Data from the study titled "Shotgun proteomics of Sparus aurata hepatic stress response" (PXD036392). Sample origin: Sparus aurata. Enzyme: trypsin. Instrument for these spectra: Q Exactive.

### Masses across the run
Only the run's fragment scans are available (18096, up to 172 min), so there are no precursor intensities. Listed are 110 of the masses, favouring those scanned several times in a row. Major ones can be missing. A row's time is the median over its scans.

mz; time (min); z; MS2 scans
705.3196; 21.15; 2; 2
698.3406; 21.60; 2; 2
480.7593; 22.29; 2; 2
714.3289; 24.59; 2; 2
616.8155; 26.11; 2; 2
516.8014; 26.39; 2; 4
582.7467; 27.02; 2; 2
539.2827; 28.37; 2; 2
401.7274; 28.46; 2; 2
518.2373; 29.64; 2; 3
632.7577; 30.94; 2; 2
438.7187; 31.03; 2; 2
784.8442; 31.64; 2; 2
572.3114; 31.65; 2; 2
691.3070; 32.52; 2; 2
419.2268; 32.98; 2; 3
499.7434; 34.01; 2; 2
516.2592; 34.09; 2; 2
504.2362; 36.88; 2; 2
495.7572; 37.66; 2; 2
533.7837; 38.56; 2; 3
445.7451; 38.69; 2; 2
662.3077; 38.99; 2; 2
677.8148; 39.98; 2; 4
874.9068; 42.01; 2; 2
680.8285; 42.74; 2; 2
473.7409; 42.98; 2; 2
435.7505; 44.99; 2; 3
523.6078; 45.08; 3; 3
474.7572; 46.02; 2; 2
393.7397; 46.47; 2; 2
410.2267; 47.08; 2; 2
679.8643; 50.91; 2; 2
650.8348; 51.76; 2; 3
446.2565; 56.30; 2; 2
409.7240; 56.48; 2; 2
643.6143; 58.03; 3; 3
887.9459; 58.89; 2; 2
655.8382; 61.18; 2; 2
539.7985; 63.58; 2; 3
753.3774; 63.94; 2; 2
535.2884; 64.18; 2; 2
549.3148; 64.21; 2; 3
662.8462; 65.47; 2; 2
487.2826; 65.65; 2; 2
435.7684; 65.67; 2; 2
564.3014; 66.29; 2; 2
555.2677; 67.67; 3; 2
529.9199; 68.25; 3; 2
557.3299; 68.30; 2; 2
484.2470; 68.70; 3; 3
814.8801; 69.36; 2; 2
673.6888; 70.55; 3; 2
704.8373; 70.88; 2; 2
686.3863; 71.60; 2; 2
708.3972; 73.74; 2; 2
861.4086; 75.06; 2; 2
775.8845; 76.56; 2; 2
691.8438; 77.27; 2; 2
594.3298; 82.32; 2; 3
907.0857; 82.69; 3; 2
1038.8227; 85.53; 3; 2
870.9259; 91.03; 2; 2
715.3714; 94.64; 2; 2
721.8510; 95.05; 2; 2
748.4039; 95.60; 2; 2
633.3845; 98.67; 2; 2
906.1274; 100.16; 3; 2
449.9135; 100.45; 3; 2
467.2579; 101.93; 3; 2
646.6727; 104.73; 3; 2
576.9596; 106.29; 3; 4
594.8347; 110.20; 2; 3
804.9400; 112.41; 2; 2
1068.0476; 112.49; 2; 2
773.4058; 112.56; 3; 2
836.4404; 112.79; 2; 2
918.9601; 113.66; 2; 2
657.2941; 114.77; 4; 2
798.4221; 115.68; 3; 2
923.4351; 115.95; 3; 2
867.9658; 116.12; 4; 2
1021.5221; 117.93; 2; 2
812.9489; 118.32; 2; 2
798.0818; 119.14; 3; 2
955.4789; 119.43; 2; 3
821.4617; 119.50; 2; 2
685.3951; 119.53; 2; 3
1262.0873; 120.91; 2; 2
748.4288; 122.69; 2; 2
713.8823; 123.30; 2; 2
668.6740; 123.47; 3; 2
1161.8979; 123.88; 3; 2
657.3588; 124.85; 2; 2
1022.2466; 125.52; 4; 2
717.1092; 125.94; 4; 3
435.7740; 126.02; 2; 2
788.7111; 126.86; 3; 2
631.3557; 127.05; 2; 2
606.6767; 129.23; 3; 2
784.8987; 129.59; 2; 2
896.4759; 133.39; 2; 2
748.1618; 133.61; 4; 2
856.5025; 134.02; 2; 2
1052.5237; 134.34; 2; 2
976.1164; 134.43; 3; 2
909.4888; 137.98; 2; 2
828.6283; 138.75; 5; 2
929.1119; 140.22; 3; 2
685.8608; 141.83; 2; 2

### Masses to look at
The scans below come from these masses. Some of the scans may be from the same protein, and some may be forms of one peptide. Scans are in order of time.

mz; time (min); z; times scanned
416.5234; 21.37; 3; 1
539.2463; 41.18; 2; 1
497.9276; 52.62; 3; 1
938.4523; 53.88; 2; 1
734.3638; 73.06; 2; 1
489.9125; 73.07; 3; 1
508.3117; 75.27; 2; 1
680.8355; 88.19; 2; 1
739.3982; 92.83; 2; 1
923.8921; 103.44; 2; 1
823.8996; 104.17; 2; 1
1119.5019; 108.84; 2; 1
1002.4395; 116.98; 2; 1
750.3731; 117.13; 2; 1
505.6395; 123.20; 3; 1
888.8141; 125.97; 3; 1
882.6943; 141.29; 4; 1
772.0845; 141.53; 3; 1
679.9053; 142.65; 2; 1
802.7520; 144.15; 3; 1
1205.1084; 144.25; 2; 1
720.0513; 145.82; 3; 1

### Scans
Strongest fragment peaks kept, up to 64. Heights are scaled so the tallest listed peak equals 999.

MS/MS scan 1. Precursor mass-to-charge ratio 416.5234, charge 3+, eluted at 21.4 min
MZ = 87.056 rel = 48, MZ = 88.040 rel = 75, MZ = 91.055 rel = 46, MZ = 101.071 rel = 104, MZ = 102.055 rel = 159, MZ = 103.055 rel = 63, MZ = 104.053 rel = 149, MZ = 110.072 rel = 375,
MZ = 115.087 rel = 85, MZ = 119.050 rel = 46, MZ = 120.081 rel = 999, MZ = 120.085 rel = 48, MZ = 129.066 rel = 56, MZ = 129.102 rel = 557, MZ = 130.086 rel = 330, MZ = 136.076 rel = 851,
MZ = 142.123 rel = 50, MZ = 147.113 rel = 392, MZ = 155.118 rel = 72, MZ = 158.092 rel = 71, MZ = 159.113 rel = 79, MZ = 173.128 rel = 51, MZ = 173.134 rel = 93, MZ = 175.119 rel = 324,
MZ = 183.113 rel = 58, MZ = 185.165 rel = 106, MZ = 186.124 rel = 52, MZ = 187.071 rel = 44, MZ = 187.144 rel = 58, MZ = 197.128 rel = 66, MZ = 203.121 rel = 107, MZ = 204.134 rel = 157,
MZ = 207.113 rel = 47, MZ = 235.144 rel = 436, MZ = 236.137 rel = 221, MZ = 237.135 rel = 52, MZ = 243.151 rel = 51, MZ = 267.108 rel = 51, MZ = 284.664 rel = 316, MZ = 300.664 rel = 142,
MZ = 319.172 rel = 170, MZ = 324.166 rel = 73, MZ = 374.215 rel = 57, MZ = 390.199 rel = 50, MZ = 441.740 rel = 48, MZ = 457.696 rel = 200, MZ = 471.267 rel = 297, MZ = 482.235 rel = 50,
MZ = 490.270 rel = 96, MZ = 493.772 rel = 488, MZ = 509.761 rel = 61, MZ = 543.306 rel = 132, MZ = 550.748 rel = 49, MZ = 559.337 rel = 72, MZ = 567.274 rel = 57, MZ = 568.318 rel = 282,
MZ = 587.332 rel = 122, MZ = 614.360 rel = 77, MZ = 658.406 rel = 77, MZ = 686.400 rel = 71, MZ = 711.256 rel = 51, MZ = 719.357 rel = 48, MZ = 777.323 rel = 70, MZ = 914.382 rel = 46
First choice: FSVHEEEGEGK - 99%
Fragment annotation:
ion	m/z
y1	147.113
y2	204.134
y4	390.199
y7	777.323
y8	914.382
y8²⁺	457.696
y10²⁺	550.748
y1-H2O	129.102
y1-NH3	130.086
y2-H2O	186.124
a2	207.113
int. SVH	324.166
imm. E	102.055
imm. H	110.072
imm. F	120.081

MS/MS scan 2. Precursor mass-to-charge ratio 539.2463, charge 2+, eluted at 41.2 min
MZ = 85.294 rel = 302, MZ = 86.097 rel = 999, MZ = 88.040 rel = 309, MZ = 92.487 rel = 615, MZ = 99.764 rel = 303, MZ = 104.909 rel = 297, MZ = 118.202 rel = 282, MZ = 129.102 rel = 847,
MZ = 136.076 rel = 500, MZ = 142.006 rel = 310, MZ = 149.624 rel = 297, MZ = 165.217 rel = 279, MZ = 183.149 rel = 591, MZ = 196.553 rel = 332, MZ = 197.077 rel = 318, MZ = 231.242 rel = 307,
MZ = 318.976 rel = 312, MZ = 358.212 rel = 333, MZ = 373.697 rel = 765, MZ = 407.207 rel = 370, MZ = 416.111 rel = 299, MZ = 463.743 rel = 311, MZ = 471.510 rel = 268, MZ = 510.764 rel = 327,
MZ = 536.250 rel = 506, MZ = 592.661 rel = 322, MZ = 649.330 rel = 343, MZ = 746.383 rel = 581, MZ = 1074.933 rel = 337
First choice: ESDPIETMR - 99%
Fragment annotation:
ion	m/z
y3	407.207
y4	536.250
y5	649.330
y6	746.383
y6²⁺	373.697
imm. L/I	86.097
imm. D	88.040

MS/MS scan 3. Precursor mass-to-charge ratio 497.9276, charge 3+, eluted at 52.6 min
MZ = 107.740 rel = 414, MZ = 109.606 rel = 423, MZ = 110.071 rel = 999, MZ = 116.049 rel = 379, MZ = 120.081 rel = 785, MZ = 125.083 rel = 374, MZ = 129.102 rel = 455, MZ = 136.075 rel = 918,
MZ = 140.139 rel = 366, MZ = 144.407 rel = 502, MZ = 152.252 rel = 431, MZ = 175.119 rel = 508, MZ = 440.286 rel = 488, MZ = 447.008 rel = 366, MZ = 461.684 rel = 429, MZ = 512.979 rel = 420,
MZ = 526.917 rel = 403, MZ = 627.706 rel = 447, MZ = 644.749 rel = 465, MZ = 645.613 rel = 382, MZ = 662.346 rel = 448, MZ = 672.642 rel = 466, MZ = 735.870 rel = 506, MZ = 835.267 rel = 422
First choice: unassigned

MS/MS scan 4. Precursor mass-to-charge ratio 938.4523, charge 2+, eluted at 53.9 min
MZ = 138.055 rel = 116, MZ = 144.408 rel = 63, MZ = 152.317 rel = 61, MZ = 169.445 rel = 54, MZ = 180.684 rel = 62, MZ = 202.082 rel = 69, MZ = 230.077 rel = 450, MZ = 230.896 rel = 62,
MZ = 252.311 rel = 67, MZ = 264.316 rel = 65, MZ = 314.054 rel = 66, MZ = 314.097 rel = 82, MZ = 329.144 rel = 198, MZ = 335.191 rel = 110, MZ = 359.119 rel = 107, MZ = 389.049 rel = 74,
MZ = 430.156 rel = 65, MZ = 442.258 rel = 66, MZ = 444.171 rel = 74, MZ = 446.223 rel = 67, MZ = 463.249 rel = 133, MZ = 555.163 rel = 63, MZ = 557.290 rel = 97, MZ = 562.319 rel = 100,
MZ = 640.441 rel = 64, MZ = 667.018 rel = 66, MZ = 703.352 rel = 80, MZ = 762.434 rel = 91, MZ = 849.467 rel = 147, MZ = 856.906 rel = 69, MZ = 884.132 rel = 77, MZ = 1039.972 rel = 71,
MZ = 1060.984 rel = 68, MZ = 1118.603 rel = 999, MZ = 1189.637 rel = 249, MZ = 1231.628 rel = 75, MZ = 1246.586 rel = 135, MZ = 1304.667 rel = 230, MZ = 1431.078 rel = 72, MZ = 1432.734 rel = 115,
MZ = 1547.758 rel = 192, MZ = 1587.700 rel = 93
First choice: NDVDGADAPATSSLVQSTK - 99%
Fragment annotation:
ion	m/z
y3	335.191
y4	463.249
y5	562.319
y7	762.434
y8	849.467
y11	1118.603
y12	1189.637
y13	1304.667
y15	1432.734
y16	1547.758
b2	230.077
b3	329.144
b4	444.171
y4-NH3	446.223
a2	202.082
int. DGAD	359.119
int. PATSSL	557.290

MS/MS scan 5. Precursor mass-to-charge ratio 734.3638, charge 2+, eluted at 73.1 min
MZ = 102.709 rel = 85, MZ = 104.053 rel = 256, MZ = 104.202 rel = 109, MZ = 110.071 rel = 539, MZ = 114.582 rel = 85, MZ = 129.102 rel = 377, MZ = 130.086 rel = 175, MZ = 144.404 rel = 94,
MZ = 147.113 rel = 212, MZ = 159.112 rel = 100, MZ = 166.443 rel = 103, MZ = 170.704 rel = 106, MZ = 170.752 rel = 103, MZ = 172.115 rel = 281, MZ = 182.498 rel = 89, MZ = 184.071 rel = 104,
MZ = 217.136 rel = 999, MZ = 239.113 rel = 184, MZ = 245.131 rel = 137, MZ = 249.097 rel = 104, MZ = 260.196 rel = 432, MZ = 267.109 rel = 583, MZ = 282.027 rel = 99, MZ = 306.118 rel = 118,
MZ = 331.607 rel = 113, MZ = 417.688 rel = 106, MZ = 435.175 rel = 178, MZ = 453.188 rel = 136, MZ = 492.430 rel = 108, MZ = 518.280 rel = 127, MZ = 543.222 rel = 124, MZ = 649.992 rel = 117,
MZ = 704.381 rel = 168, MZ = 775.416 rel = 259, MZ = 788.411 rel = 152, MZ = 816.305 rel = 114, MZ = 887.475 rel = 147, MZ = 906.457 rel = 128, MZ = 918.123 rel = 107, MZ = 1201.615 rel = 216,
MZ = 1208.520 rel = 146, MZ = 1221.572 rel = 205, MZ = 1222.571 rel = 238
First choice: HEWQVNGLEDLK - 99%
Fragment annotation:
ion	m/z
y1	147.113
y2	260.196
y7	788.411
y8	887.475
y10	1201.615
b2	267.109
b3	453.188
b10	1208.520
y1-H2O	129.102
y1-NH3	130.086
b2-H2O	249.097
b3-H2O	435.175
b7-NH3²⁺	417.688
a2	239.113
imm. H	110.071

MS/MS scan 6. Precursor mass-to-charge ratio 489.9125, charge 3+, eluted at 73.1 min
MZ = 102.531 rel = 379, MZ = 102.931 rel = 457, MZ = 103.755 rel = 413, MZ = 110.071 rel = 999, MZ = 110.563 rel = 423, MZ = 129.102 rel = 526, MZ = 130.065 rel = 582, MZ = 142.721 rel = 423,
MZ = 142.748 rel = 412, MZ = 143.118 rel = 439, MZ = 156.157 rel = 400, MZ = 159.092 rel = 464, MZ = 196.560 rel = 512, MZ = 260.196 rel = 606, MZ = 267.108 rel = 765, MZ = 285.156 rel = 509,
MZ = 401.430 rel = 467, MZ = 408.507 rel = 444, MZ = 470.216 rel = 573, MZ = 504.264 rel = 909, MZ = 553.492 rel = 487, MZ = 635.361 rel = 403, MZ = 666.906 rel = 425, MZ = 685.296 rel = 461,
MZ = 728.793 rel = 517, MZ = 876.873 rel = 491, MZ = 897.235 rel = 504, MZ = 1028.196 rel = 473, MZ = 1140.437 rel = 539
First choice: HEWQVNGLEDLK - 90%
Fragment annotation:
ion	m/z
y2	260.196
y4	504.264
b2	267.108
y1-H2O	129.102
int. NGL	285.156
imm. H	110.071
imm. W	159.092

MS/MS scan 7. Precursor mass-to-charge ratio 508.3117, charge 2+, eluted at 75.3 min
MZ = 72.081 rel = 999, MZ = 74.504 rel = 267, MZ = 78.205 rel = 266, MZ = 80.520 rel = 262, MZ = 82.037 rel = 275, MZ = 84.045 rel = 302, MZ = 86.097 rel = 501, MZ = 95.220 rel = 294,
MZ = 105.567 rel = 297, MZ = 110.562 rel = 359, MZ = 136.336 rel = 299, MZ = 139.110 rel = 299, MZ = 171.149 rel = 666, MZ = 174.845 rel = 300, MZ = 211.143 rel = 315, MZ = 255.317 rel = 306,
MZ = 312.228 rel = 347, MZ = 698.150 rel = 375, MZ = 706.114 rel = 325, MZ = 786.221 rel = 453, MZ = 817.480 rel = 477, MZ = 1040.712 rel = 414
First choice: VVLSVLTER - 90%
Fragment annotation:
ion	m/z
y7	817.480
b3	312.228
a2	171.149
imm. V	72.081
imm. E-H2O	84.045
imm. L/I	86.097

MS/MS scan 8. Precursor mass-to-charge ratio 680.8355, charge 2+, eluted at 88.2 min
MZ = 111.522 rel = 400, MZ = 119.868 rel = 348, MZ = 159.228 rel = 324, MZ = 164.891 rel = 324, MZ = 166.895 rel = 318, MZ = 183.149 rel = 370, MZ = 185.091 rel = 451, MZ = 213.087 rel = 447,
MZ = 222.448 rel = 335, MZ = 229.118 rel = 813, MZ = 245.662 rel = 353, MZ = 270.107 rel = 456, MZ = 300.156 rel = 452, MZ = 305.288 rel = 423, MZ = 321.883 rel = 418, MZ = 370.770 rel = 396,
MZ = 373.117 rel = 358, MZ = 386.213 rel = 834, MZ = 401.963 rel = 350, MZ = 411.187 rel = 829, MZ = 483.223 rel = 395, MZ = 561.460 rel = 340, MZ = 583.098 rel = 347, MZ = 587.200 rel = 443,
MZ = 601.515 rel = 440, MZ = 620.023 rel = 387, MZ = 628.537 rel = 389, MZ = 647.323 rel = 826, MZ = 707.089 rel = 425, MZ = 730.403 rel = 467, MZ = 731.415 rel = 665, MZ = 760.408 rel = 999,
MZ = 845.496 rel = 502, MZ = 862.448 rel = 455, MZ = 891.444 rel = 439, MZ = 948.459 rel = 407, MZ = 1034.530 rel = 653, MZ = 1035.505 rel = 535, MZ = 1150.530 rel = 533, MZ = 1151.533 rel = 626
First choice: LPDGSMINFPNR - 99%
Fragment annotation:
ion	m/z
y3	386.213
y5	647.323
y6	760.408
y7	891.444
y9	1035.505
y10	1150.530
a2	183.149
int. PDG	270.107
y10 isotope	1151.533

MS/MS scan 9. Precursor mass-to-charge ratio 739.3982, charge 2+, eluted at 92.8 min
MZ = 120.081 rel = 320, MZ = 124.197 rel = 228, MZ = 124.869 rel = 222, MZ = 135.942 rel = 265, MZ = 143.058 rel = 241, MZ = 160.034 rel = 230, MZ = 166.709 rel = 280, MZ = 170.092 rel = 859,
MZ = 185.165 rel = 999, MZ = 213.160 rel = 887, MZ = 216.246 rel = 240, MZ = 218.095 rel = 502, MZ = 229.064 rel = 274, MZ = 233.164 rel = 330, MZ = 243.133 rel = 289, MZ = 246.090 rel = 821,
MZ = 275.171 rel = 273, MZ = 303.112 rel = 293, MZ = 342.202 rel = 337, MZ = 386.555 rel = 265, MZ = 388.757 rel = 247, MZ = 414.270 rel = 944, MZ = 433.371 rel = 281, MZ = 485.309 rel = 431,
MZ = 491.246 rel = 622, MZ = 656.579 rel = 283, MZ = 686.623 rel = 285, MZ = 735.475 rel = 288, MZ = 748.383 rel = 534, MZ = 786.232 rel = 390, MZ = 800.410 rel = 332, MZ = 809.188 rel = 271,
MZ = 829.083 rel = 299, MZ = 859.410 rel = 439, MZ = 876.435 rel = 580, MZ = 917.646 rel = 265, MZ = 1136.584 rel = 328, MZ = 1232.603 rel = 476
First choice: VLEFIQSGISEGAK - 90%
Fragment annotation:
ion	m/z
y3	275.171
y5	491.246
y8	748.383
y9	876.435
y11	1136.584
b2	213.160
b3	342.202
y9-NH3	859.410
a2	185.165
imm. F	120.081

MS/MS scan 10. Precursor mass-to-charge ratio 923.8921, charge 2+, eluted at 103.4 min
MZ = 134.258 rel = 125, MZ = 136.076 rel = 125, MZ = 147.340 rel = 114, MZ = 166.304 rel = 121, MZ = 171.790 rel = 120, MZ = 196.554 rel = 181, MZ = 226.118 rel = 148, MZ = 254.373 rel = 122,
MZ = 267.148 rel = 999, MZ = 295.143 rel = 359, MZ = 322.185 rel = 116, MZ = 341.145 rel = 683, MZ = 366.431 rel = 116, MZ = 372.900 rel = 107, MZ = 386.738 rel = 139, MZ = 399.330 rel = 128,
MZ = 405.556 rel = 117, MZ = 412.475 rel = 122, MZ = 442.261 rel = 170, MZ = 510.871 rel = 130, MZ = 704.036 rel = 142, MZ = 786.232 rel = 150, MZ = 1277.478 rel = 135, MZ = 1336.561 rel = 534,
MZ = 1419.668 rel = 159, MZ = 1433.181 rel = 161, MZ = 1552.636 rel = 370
First choice: GAVLDNM(+15.99)FM(+15.99)GESC(+57.02)DIR - 40%; or none of these - 60%
Fragment annotation:
ion	m/z
y10	1277.478

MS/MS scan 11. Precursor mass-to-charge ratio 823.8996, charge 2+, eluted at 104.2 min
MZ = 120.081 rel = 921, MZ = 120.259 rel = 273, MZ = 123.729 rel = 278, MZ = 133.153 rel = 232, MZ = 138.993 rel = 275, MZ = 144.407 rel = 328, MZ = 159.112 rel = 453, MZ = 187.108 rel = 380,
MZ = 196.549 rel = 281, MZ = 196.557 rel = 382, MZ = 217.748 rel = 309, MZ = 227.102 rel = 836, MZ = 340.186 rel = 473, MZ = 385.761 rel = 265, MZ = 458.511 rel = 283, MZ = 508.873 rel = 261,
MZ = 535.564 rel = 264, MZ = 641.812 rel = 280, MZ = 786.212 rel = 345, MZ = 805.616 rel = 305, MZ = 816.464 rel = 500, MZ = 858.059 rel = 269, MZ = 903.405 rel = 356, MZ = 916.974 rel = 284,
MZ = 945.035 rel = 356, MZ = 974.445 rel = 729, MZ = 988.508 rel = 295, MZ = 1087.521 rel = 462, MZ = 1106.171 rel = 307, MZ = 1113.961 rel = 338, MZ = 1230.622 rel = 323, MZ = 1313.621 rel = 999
First choice: SVFPELANNNEWAR - 90%
Fragment annotation:
ion	m/z
y7	903.405
y8	974.445
y9	1087.521
y11	1313.621
b2	187.108
a2	159.112
int. PEL	340.186
imm. F	120.081

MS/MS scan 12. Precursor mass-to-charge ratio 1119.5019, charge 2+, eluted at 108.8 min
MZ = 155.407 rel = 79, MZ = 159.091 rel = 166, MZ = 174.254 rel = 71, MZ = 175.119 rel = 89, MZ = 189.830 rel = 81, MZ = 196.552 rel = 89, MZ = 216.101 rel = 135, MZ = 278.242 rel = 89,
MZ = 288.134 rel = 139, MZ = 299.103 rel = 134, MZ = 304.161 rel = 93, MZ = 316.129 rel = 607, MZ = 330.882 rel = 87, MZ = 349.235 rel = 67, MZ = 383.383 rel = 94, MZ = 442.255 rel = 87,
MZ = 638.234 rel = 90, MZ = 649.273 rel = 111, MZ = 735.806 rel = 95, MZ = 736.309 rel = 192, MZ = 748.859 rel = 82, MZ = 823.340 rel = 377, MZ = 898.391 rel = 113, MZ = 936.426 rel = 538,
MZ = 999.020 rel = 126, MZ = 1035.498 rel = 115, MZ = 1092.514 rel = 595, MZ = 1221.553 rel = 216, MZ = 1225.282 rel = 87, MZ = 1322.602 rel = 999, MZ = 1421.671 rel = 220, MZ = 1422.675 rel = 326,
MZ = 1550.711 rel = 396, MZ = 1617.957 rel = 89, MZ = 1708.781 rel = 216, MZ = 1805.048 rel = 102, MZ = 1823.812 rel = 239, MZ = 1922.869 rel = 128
First choice: WEVDGTEVTEGVLSSSEEER - 99%
Fragment annotation:
ion	m/z
y1	175.119
y2	304.161
y5	649.273
y6	736.309
y7	823.340
y8	936.426
y9	1035.498
y10	1092.514
y11	1221.553
y12	1322.602
y13	1421.671
y14	1550.711
y16	1708.781
y17	1823.812
y18	1922.869
b2	316.129
b8-H2O	898.391
a2	288.134
imm. W	159.091
y13 isotope	1422.675

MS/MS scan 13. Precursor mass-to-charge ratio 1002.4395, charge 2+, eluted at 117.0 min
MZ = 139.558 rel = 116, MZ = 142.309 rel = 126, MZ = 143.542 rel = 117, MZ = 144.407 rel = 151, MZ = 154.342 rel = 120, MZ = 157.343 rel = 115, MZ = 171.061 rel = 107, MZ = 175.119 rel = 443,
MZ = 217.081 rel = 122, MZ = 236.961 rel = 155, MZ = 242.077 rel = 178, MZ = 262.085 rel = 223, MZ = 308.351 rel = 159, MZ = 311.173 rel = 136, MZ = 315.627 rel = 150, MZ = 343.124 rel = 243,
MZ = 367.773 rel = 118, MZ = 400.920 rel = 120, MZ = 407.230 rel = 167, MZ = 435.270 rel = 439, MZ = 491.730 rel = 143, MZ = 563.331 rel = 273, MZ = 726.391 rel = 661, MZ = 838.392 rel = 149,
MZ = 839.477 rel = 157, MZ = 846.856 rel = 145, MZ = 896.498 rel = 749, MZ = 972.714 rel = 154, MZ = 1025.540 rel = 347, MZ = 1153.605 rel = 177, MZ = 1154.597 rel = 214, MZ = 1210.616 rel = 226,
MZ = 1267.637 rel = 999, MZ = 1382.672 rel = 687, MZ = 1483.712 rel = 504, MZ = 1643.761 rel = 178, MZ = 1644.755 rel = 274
First choice: DSGTC(+57.02)TDGGQEGLYQFLR - 99%
Fragment annotation:
ion	m/z
y1	175.119
y3	435.270
y4	563.331
y5	726.391
y6	839.477
y7	896.498
y8	1025.540
y9	1153.605
y10	1210.616
y11	1267.637
y12	1382.672
y13	1483.712
y14	1643.761
b3-H2O	242.077
b4-H2O	343.124
int. TD	217.081
int. TC(+57.02)	262.085
y14 isotope	1644.755

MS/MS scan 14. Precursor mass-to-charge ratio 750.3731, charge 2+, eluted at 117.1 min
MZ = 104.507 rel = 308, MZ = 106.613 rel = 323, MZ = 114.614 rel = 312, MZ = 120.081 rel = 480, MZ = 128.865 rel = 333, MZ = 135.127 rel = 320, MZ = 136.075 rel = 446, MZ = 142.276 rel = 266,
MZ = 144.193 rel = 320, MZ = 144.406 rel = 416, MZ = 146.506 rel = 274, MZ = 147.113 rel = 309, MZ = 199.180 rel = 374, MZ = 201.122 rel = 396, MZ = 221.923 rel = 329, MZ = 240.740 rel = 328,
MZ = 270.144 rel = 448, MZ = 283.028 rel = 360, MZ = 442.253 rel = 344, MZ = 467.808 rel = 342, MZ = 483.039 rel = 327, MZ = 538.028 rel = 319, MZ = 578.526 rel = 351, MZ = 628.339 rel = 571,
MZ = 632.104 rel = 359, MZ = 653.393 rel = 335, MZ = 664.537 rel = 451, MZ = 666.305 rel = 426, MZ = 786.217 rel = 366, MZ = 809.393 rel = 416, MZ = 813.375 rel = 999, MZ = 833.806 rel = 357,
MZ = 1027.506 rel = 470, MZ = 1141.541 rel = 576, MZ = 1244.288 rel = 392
First choice: SSLANTIFGEDAFK - 90%
Fragment annotation:
ion	m/z
y1	147.113
y6	666.305
y7	813.375
y9	1027.506
y10	1141.541
b3-H2O	270.144
imm. F	120.081

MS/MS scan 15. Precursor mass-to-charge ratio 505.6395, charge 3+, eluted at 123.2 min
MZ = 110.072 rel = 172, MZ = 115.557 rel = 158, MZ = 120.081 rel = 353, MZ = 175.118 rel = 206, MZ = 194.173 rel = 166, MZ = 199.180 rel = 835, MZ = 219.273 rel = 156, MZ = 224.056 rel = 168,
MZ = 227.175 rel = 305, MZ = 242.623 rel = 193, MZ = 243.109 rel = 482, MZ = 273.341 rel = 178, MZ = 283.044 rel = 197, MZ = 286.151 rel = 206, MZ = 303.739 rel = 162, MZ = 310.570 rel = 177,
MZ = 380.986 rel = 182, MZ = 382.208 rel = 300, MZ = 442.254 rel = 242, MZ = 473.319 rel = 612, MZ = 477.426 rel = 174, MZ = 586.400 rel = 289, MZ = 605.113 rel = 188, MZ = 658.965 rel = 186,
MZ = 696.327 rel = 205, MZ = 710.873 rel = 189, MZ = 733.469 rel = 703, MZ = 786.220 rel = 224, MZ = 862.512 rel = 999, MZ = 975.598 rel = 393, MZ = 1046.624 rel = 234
First choice: LLAGNALEFLGLKR - 99%
Fragment annotation:
ion	m/z
y1	175.118
y4	473.319
y5	586.400
y6	733.469
y7	862.512
y8	975.598
y9	1046.624
b2	227.175
a2	199.180
int. AGN	243.109
imm. F	120.081

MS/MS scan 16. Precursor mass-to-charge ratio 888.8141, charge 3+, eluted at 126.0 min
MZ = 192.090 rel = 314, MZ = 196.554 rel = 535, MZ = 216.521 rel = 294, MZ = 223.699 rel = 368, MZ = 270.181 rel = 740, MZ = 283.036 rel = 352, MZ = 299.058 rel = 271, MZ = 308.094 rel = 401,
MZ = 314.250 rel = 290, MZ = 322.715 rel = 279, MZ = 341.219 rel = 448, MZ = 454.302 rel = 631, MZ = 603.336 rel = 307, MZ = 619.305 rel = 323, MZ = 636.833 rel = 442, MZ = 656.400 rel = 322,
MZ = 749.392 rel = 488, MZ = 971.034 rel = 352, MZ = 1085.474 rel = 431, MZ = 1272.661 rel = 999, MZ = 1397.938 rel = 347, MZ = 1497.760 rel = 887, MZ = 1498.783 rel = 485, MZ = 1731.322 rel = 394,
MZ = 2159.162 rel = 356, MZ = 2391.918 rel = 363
First choice: GVLIAILDTGVDPGAPGMQVTTEGKPK - 60%; or none of these - 40%
Fragment annotation:
ion	m/z
y12	1272.661
y12²⁺	636.833
y15	1497.760
y15²⁺	749.392
b3	270.181
b5	454.302

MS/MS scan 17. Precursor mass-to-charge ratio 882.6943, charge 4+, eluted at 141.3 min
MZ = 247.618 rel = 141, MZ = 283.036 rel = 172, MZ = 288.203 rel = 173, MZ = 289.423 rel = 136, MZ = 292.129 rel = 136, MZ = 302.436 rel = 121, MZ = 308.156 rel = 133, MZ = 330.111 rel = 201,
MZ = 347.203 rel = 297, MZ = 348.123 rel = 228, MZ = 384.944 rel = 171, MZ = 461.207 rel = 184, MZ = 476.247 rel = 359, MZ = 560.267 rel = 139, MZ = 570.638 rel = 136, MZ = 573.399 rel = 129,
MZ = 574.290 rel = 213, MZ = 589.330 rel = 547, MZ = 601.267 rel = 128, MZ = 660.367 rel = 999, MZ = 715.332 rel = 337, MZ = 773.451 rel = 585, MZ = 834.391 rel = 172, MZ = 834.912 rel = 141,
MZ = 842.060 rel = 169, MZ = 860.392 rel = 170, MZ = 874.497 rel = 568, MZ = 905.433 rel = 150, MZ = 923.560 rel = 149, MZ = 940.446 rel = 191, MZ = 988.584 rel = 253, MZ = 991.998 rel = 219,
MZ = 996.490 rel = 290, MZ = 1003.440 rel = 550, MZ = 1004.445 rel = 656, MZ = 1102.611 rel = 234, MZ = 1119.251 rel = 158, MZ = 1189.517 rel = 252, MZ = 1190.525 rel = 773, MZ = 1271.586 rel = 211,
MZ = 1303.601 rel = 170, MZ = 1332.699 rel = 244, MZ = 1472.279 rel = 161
First choice: THTEGVTIGNHTPHGQAASIWTEDLTLALETAR - 90%
Fragment annotation:
ion	m/z
y3	347.203
y4	476.247
y5	589.330
y6	660.367
y7	773.451
y8	874.497
y10	1102.611
y12	1332.699
b16²⁺	834.391
b18²⁺	905.433
b20-H2O²⁺	996.490
Probably co-isolated: DMTLLWGSGSPPC(+57.02)WR, 2+, precursor 881.91. Ions: b3 348.123, b4 461.207, b5 574.290, y5 715.332, y9 1003.440, y10 1189.517

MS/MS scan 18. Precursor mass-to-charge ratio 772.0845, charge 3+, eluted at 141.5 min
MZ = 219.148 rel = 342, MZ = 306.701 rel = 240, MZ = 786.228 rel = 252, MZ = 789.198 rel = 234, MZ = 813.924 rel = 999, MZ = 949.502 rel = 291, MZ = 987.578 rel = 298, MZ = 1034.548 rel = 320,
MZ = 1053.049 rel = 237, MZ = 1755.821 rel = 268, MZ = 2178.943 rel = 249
First choice: FVGLGTLPMQAPDLAVLEMRR - 60%; or none of these - 40%
Fragment annotation:
ion	m/z
y8	987.578
y14²⁺	813.924
y17²⁺	949.502
y19²⁺	1034.548
a2	219.148

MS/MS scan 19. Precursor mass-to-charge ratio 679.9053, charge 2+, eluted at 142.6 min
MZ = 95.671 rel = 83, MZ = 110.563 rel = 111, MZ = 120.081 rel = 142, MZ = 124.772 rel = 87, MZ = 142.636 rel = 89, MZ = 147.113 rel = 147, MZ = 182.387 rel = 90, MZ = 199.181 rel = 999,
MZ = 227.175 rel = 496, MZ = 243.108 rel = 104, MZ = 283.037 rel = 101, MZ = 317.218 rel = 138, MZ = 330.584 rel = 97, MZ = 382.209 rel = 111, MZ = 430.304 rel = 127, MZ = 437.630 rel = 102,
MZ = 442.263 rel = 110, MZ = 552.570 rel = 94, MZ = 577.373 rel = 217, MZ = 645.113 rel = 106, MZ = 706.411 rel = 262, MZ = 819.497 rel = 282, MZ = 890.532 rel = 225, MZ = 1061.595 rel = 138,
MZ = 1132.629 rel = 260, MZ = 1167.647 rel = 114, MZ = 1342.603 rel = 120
Against scan 15, the neutral mass is about 156.10 Da lighter. The peaks in common include scan 15's b2. Shifted by that mass: scan 15's y4 to 317.218 (y3 here), y5 to 430.304 (y4 here), y6 to 577.373 (y5 here), y7 to 706.411 (y6 here), y8 to 819.497 (y7 here).
First choice: LLAGNALEFLGLK - 99%
Fragment annotation:
ion	m/z
y1	147.113
y3	317.218
y4	430.304
y5	577.373
y6	706.411
y7	819.497
y8	890.532
y10	1061.595
y11	1132.629
b2	227.175
a2	199.181
int. AGN	243.108
imm. F	120.081

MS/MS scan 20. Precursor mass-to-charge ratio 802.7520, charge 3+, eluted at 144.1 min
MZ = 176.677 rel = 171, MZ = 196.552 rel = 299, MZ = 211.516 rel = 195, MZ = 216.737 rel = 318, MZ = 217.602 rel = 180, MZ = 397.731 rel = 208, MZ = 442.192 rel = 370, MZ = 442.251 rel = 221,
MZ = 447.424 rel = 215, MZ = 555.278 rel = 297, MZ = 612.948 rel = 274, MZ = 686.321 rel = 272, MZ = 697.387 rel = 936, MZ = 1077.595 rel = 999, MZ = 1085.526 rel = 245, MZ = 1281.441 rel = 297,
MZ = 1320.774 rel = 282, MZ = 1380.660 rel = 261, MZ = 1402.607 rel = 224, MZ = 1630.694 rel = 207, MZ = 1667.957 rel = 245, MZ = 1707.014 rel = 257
First choice: SDPAALMASLQLMPSPVPNPEIK - 90%
Fragment annotation:
ion	m/z
y6	697.387
y10	1077.595
b5	442.192
b6	555.278
b7	686.321
b11	1085.526

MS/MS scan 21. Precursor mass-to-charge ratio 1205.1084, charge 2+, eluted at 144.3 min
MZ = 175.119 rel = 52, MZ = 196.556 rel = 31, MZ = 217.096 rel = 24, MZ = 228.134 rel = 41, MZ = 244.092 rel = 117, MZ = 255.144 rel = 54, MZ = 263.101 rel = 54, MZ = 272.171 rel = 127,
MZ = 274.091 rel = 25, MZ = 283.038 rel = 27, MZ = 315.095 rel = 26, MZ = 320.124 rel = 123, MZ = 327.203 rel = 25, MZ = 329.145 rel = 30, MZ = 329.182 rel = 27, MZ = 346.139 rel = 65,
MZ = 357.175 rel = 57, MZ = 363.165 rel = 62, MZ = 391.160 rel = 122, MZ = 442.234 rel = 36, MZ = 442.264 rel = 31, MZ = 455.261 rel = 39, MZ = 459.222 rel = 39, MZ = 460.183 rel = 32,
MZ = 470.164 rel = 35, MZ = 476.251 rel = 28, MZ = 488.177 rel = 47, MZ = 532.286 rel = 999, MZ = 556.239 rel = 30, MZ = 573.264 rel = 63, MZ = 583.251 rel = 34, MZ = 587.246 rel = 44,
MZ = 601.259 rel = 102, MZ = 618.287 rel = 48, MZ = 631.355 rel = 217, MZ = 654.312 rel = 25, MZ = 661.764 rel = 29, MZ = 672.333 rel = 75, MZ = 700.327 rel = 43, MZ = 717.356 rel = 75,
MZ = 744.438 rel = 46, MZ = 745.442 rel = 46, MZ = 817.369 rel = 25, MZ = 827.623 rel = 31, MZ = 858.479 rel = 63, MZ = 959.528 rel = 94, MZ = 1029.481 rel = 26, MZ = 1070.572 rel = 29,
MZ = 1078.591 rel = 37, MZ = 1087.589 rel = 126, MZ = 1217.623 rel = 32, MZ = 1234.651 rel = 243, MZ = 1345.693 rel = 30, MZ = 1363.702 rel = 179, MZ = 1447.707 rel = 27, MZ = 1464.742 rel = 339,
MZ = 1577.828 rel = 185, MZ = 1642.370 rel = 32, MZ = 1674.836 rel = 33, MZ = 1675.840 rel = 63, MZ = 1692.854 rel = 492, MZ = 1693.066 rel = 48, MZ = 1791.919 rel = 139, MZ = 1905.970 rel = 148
First choice: FDGALNVDLTEFQTNLVPYPR - 99%
Fragment annotation:
ion	m/z
y1	175.119
y2	272.171
y4	532.286
y5	631.355
y6	744.438
y7	858.479
y8	959.528
y9	1087.589
y10	1234.651
y11	1363.702
y12	1464.742
y13	1577.828
y14	1692.854
y15	1791.919
y16	1905.970
b2	263.101
b3	320.124
b4	391.160
b6	618.287
b7	717.356
y2-NH3	255.144
y10-NH3	1217.623
y11-H2O	1345.693
y12-NH3	1447.707
y14-H2O	1674.836
y14-NH3	1675.840
b6-NH3	601.259
b7-NH3	700.327
b10-NH3	1029.481
a4	363.165
int. LN	228.134
int. DGA	244.092
int. LNV	327.203
int. NVD	329.145
int. TNL	329.182
int. DGAL	357.175

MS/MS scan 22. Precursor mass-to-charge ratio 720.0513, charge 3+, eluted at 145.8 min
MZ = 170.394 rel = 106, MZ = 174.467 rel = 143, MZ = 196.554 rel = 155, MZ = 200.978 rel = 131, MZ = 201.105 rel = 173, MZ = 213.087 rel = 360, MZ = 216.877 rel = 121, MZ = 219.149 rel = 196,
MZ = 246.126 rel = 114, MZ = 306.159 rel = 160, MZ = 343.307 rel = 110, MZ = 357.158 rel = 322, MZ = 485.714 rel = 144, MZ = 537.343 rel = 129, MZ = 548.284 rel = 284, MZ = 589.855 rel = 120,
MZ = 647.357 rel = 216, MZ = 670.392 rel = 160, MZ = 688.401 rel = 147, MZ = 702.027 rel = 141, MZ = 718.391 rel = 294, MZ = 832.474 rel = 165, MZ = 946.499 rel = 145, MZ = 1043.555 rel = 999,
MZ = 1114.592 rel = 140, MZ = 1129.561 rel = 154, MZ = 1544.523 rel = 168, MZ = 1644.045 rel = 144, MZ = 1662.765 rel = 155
First choice: FVGLGTLPMQAPDLAVLEMR - 90%
Fragment annotation:
ion	m/z
y2	306.159
y4	548.284
y5	647.357
y6	718.391
y8	946.499
y9	1043.555
y10	1114.592
b7	688.401
b7-H2O	670.392
a2	219.149
int. PD	213.087
int. PMQ	357.158

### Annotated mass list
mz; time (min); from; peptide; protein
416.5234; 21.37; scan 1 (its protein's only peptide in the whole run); FSVHEEEGEGK; Acyl-coenzyme A thioesterase 1-like (A0A671UMF6) (rests on one peptide)
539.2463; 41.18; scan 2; ESDPIETMR; HAGH
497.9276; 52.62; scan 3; unknown; -
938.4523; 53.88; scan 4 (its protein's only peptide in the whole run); NDVDGADAPATSSLVQSTK; PRKAA1 (rests on one peptide)
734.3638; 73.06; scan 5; HEWQVNGLEDLK; CFL1
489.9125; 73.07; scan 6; HEWQVNGLEDLK; CFL1
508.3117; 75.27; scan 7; VVLSVLTER; OPLAH
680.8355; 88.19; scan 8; LPDGSMINFPNR; lgals2b
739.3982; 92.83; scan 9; VLEFIQSGISEGAK; ALDH1A2
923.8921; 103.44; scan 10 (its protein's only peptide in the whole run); GAVLDNM(+15.99)FM(+15.99)GESC(+57.02)DIR (only a guess); Complement component 6, duplicate 2 (A0A671WTN8), if the peptide is right (rests on one peptide)
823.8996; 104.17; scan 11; SVFPELANNNEWAR; PSMD3
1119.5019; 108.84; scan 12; WEVDGTEVTEGVLSSSEEER; Ig-like domain-containing protein (A0A671V793)
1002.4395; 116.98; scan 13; DSGTC(+57.02)TDGGQEGLYQFLR; aldh16a1
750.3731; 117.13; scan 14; SSLANTIFGEDAFK; AIG1-type G domain-containing protein (A0A671UPN2)
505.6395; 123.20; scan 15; LLAGNALEFLGLKR; ACMSD
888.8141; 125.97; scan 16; GVLIAILDTGVDPGAPGMQVTTEGKPK (uncertain); TPP2, if the peptide is right
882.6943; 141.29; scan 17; THTEGVTIGNHTPHGQAASIWTEDLTLALETAR; aldh16a1
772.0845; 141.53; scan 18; FVGLGTLPMQAPDLAVLEMRR (uncertain); ACMSD, if the peptide is right
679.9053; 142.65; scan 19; LLAGNALEFLGLK; ACMSD
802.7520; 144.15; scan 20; SDPAALMASLQLMPSPVPNPEIK; ALDH1A2
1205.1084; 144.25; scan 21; FDGALNVDLTEFQTNLVPYPR; Tubulin alpha chain (A0A671YW87)
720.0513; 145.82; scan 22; FVGLGTLPMQAPDLAVLEMR; ACMSD

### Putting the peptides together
- Scans 9 and 20: 2 peptides of Aldehyde dehydrogenase 1 family, member A2 (ALDH1A2, A0A671YRC6). These scans cover residues 14-36 and 371-384 of its 534 residues.
- Scans 13 and 17: 2 peptides of Aldehyde dehydrogenase 16 family, member A1 (aldh16a1, A0A671X9Q7). These scans cover residues 398-430 and 456-473 of its 799 residues.
- Scans 15, 19 and 22: 3 peptides of 2-amino-3-carboxymuconate-6-semialdehyde decarboxylase (ACMSD, A0A671VSR5). These scans cover residues 111-130 and 319-332 of its 336 residues. Scan 18 may belong here too.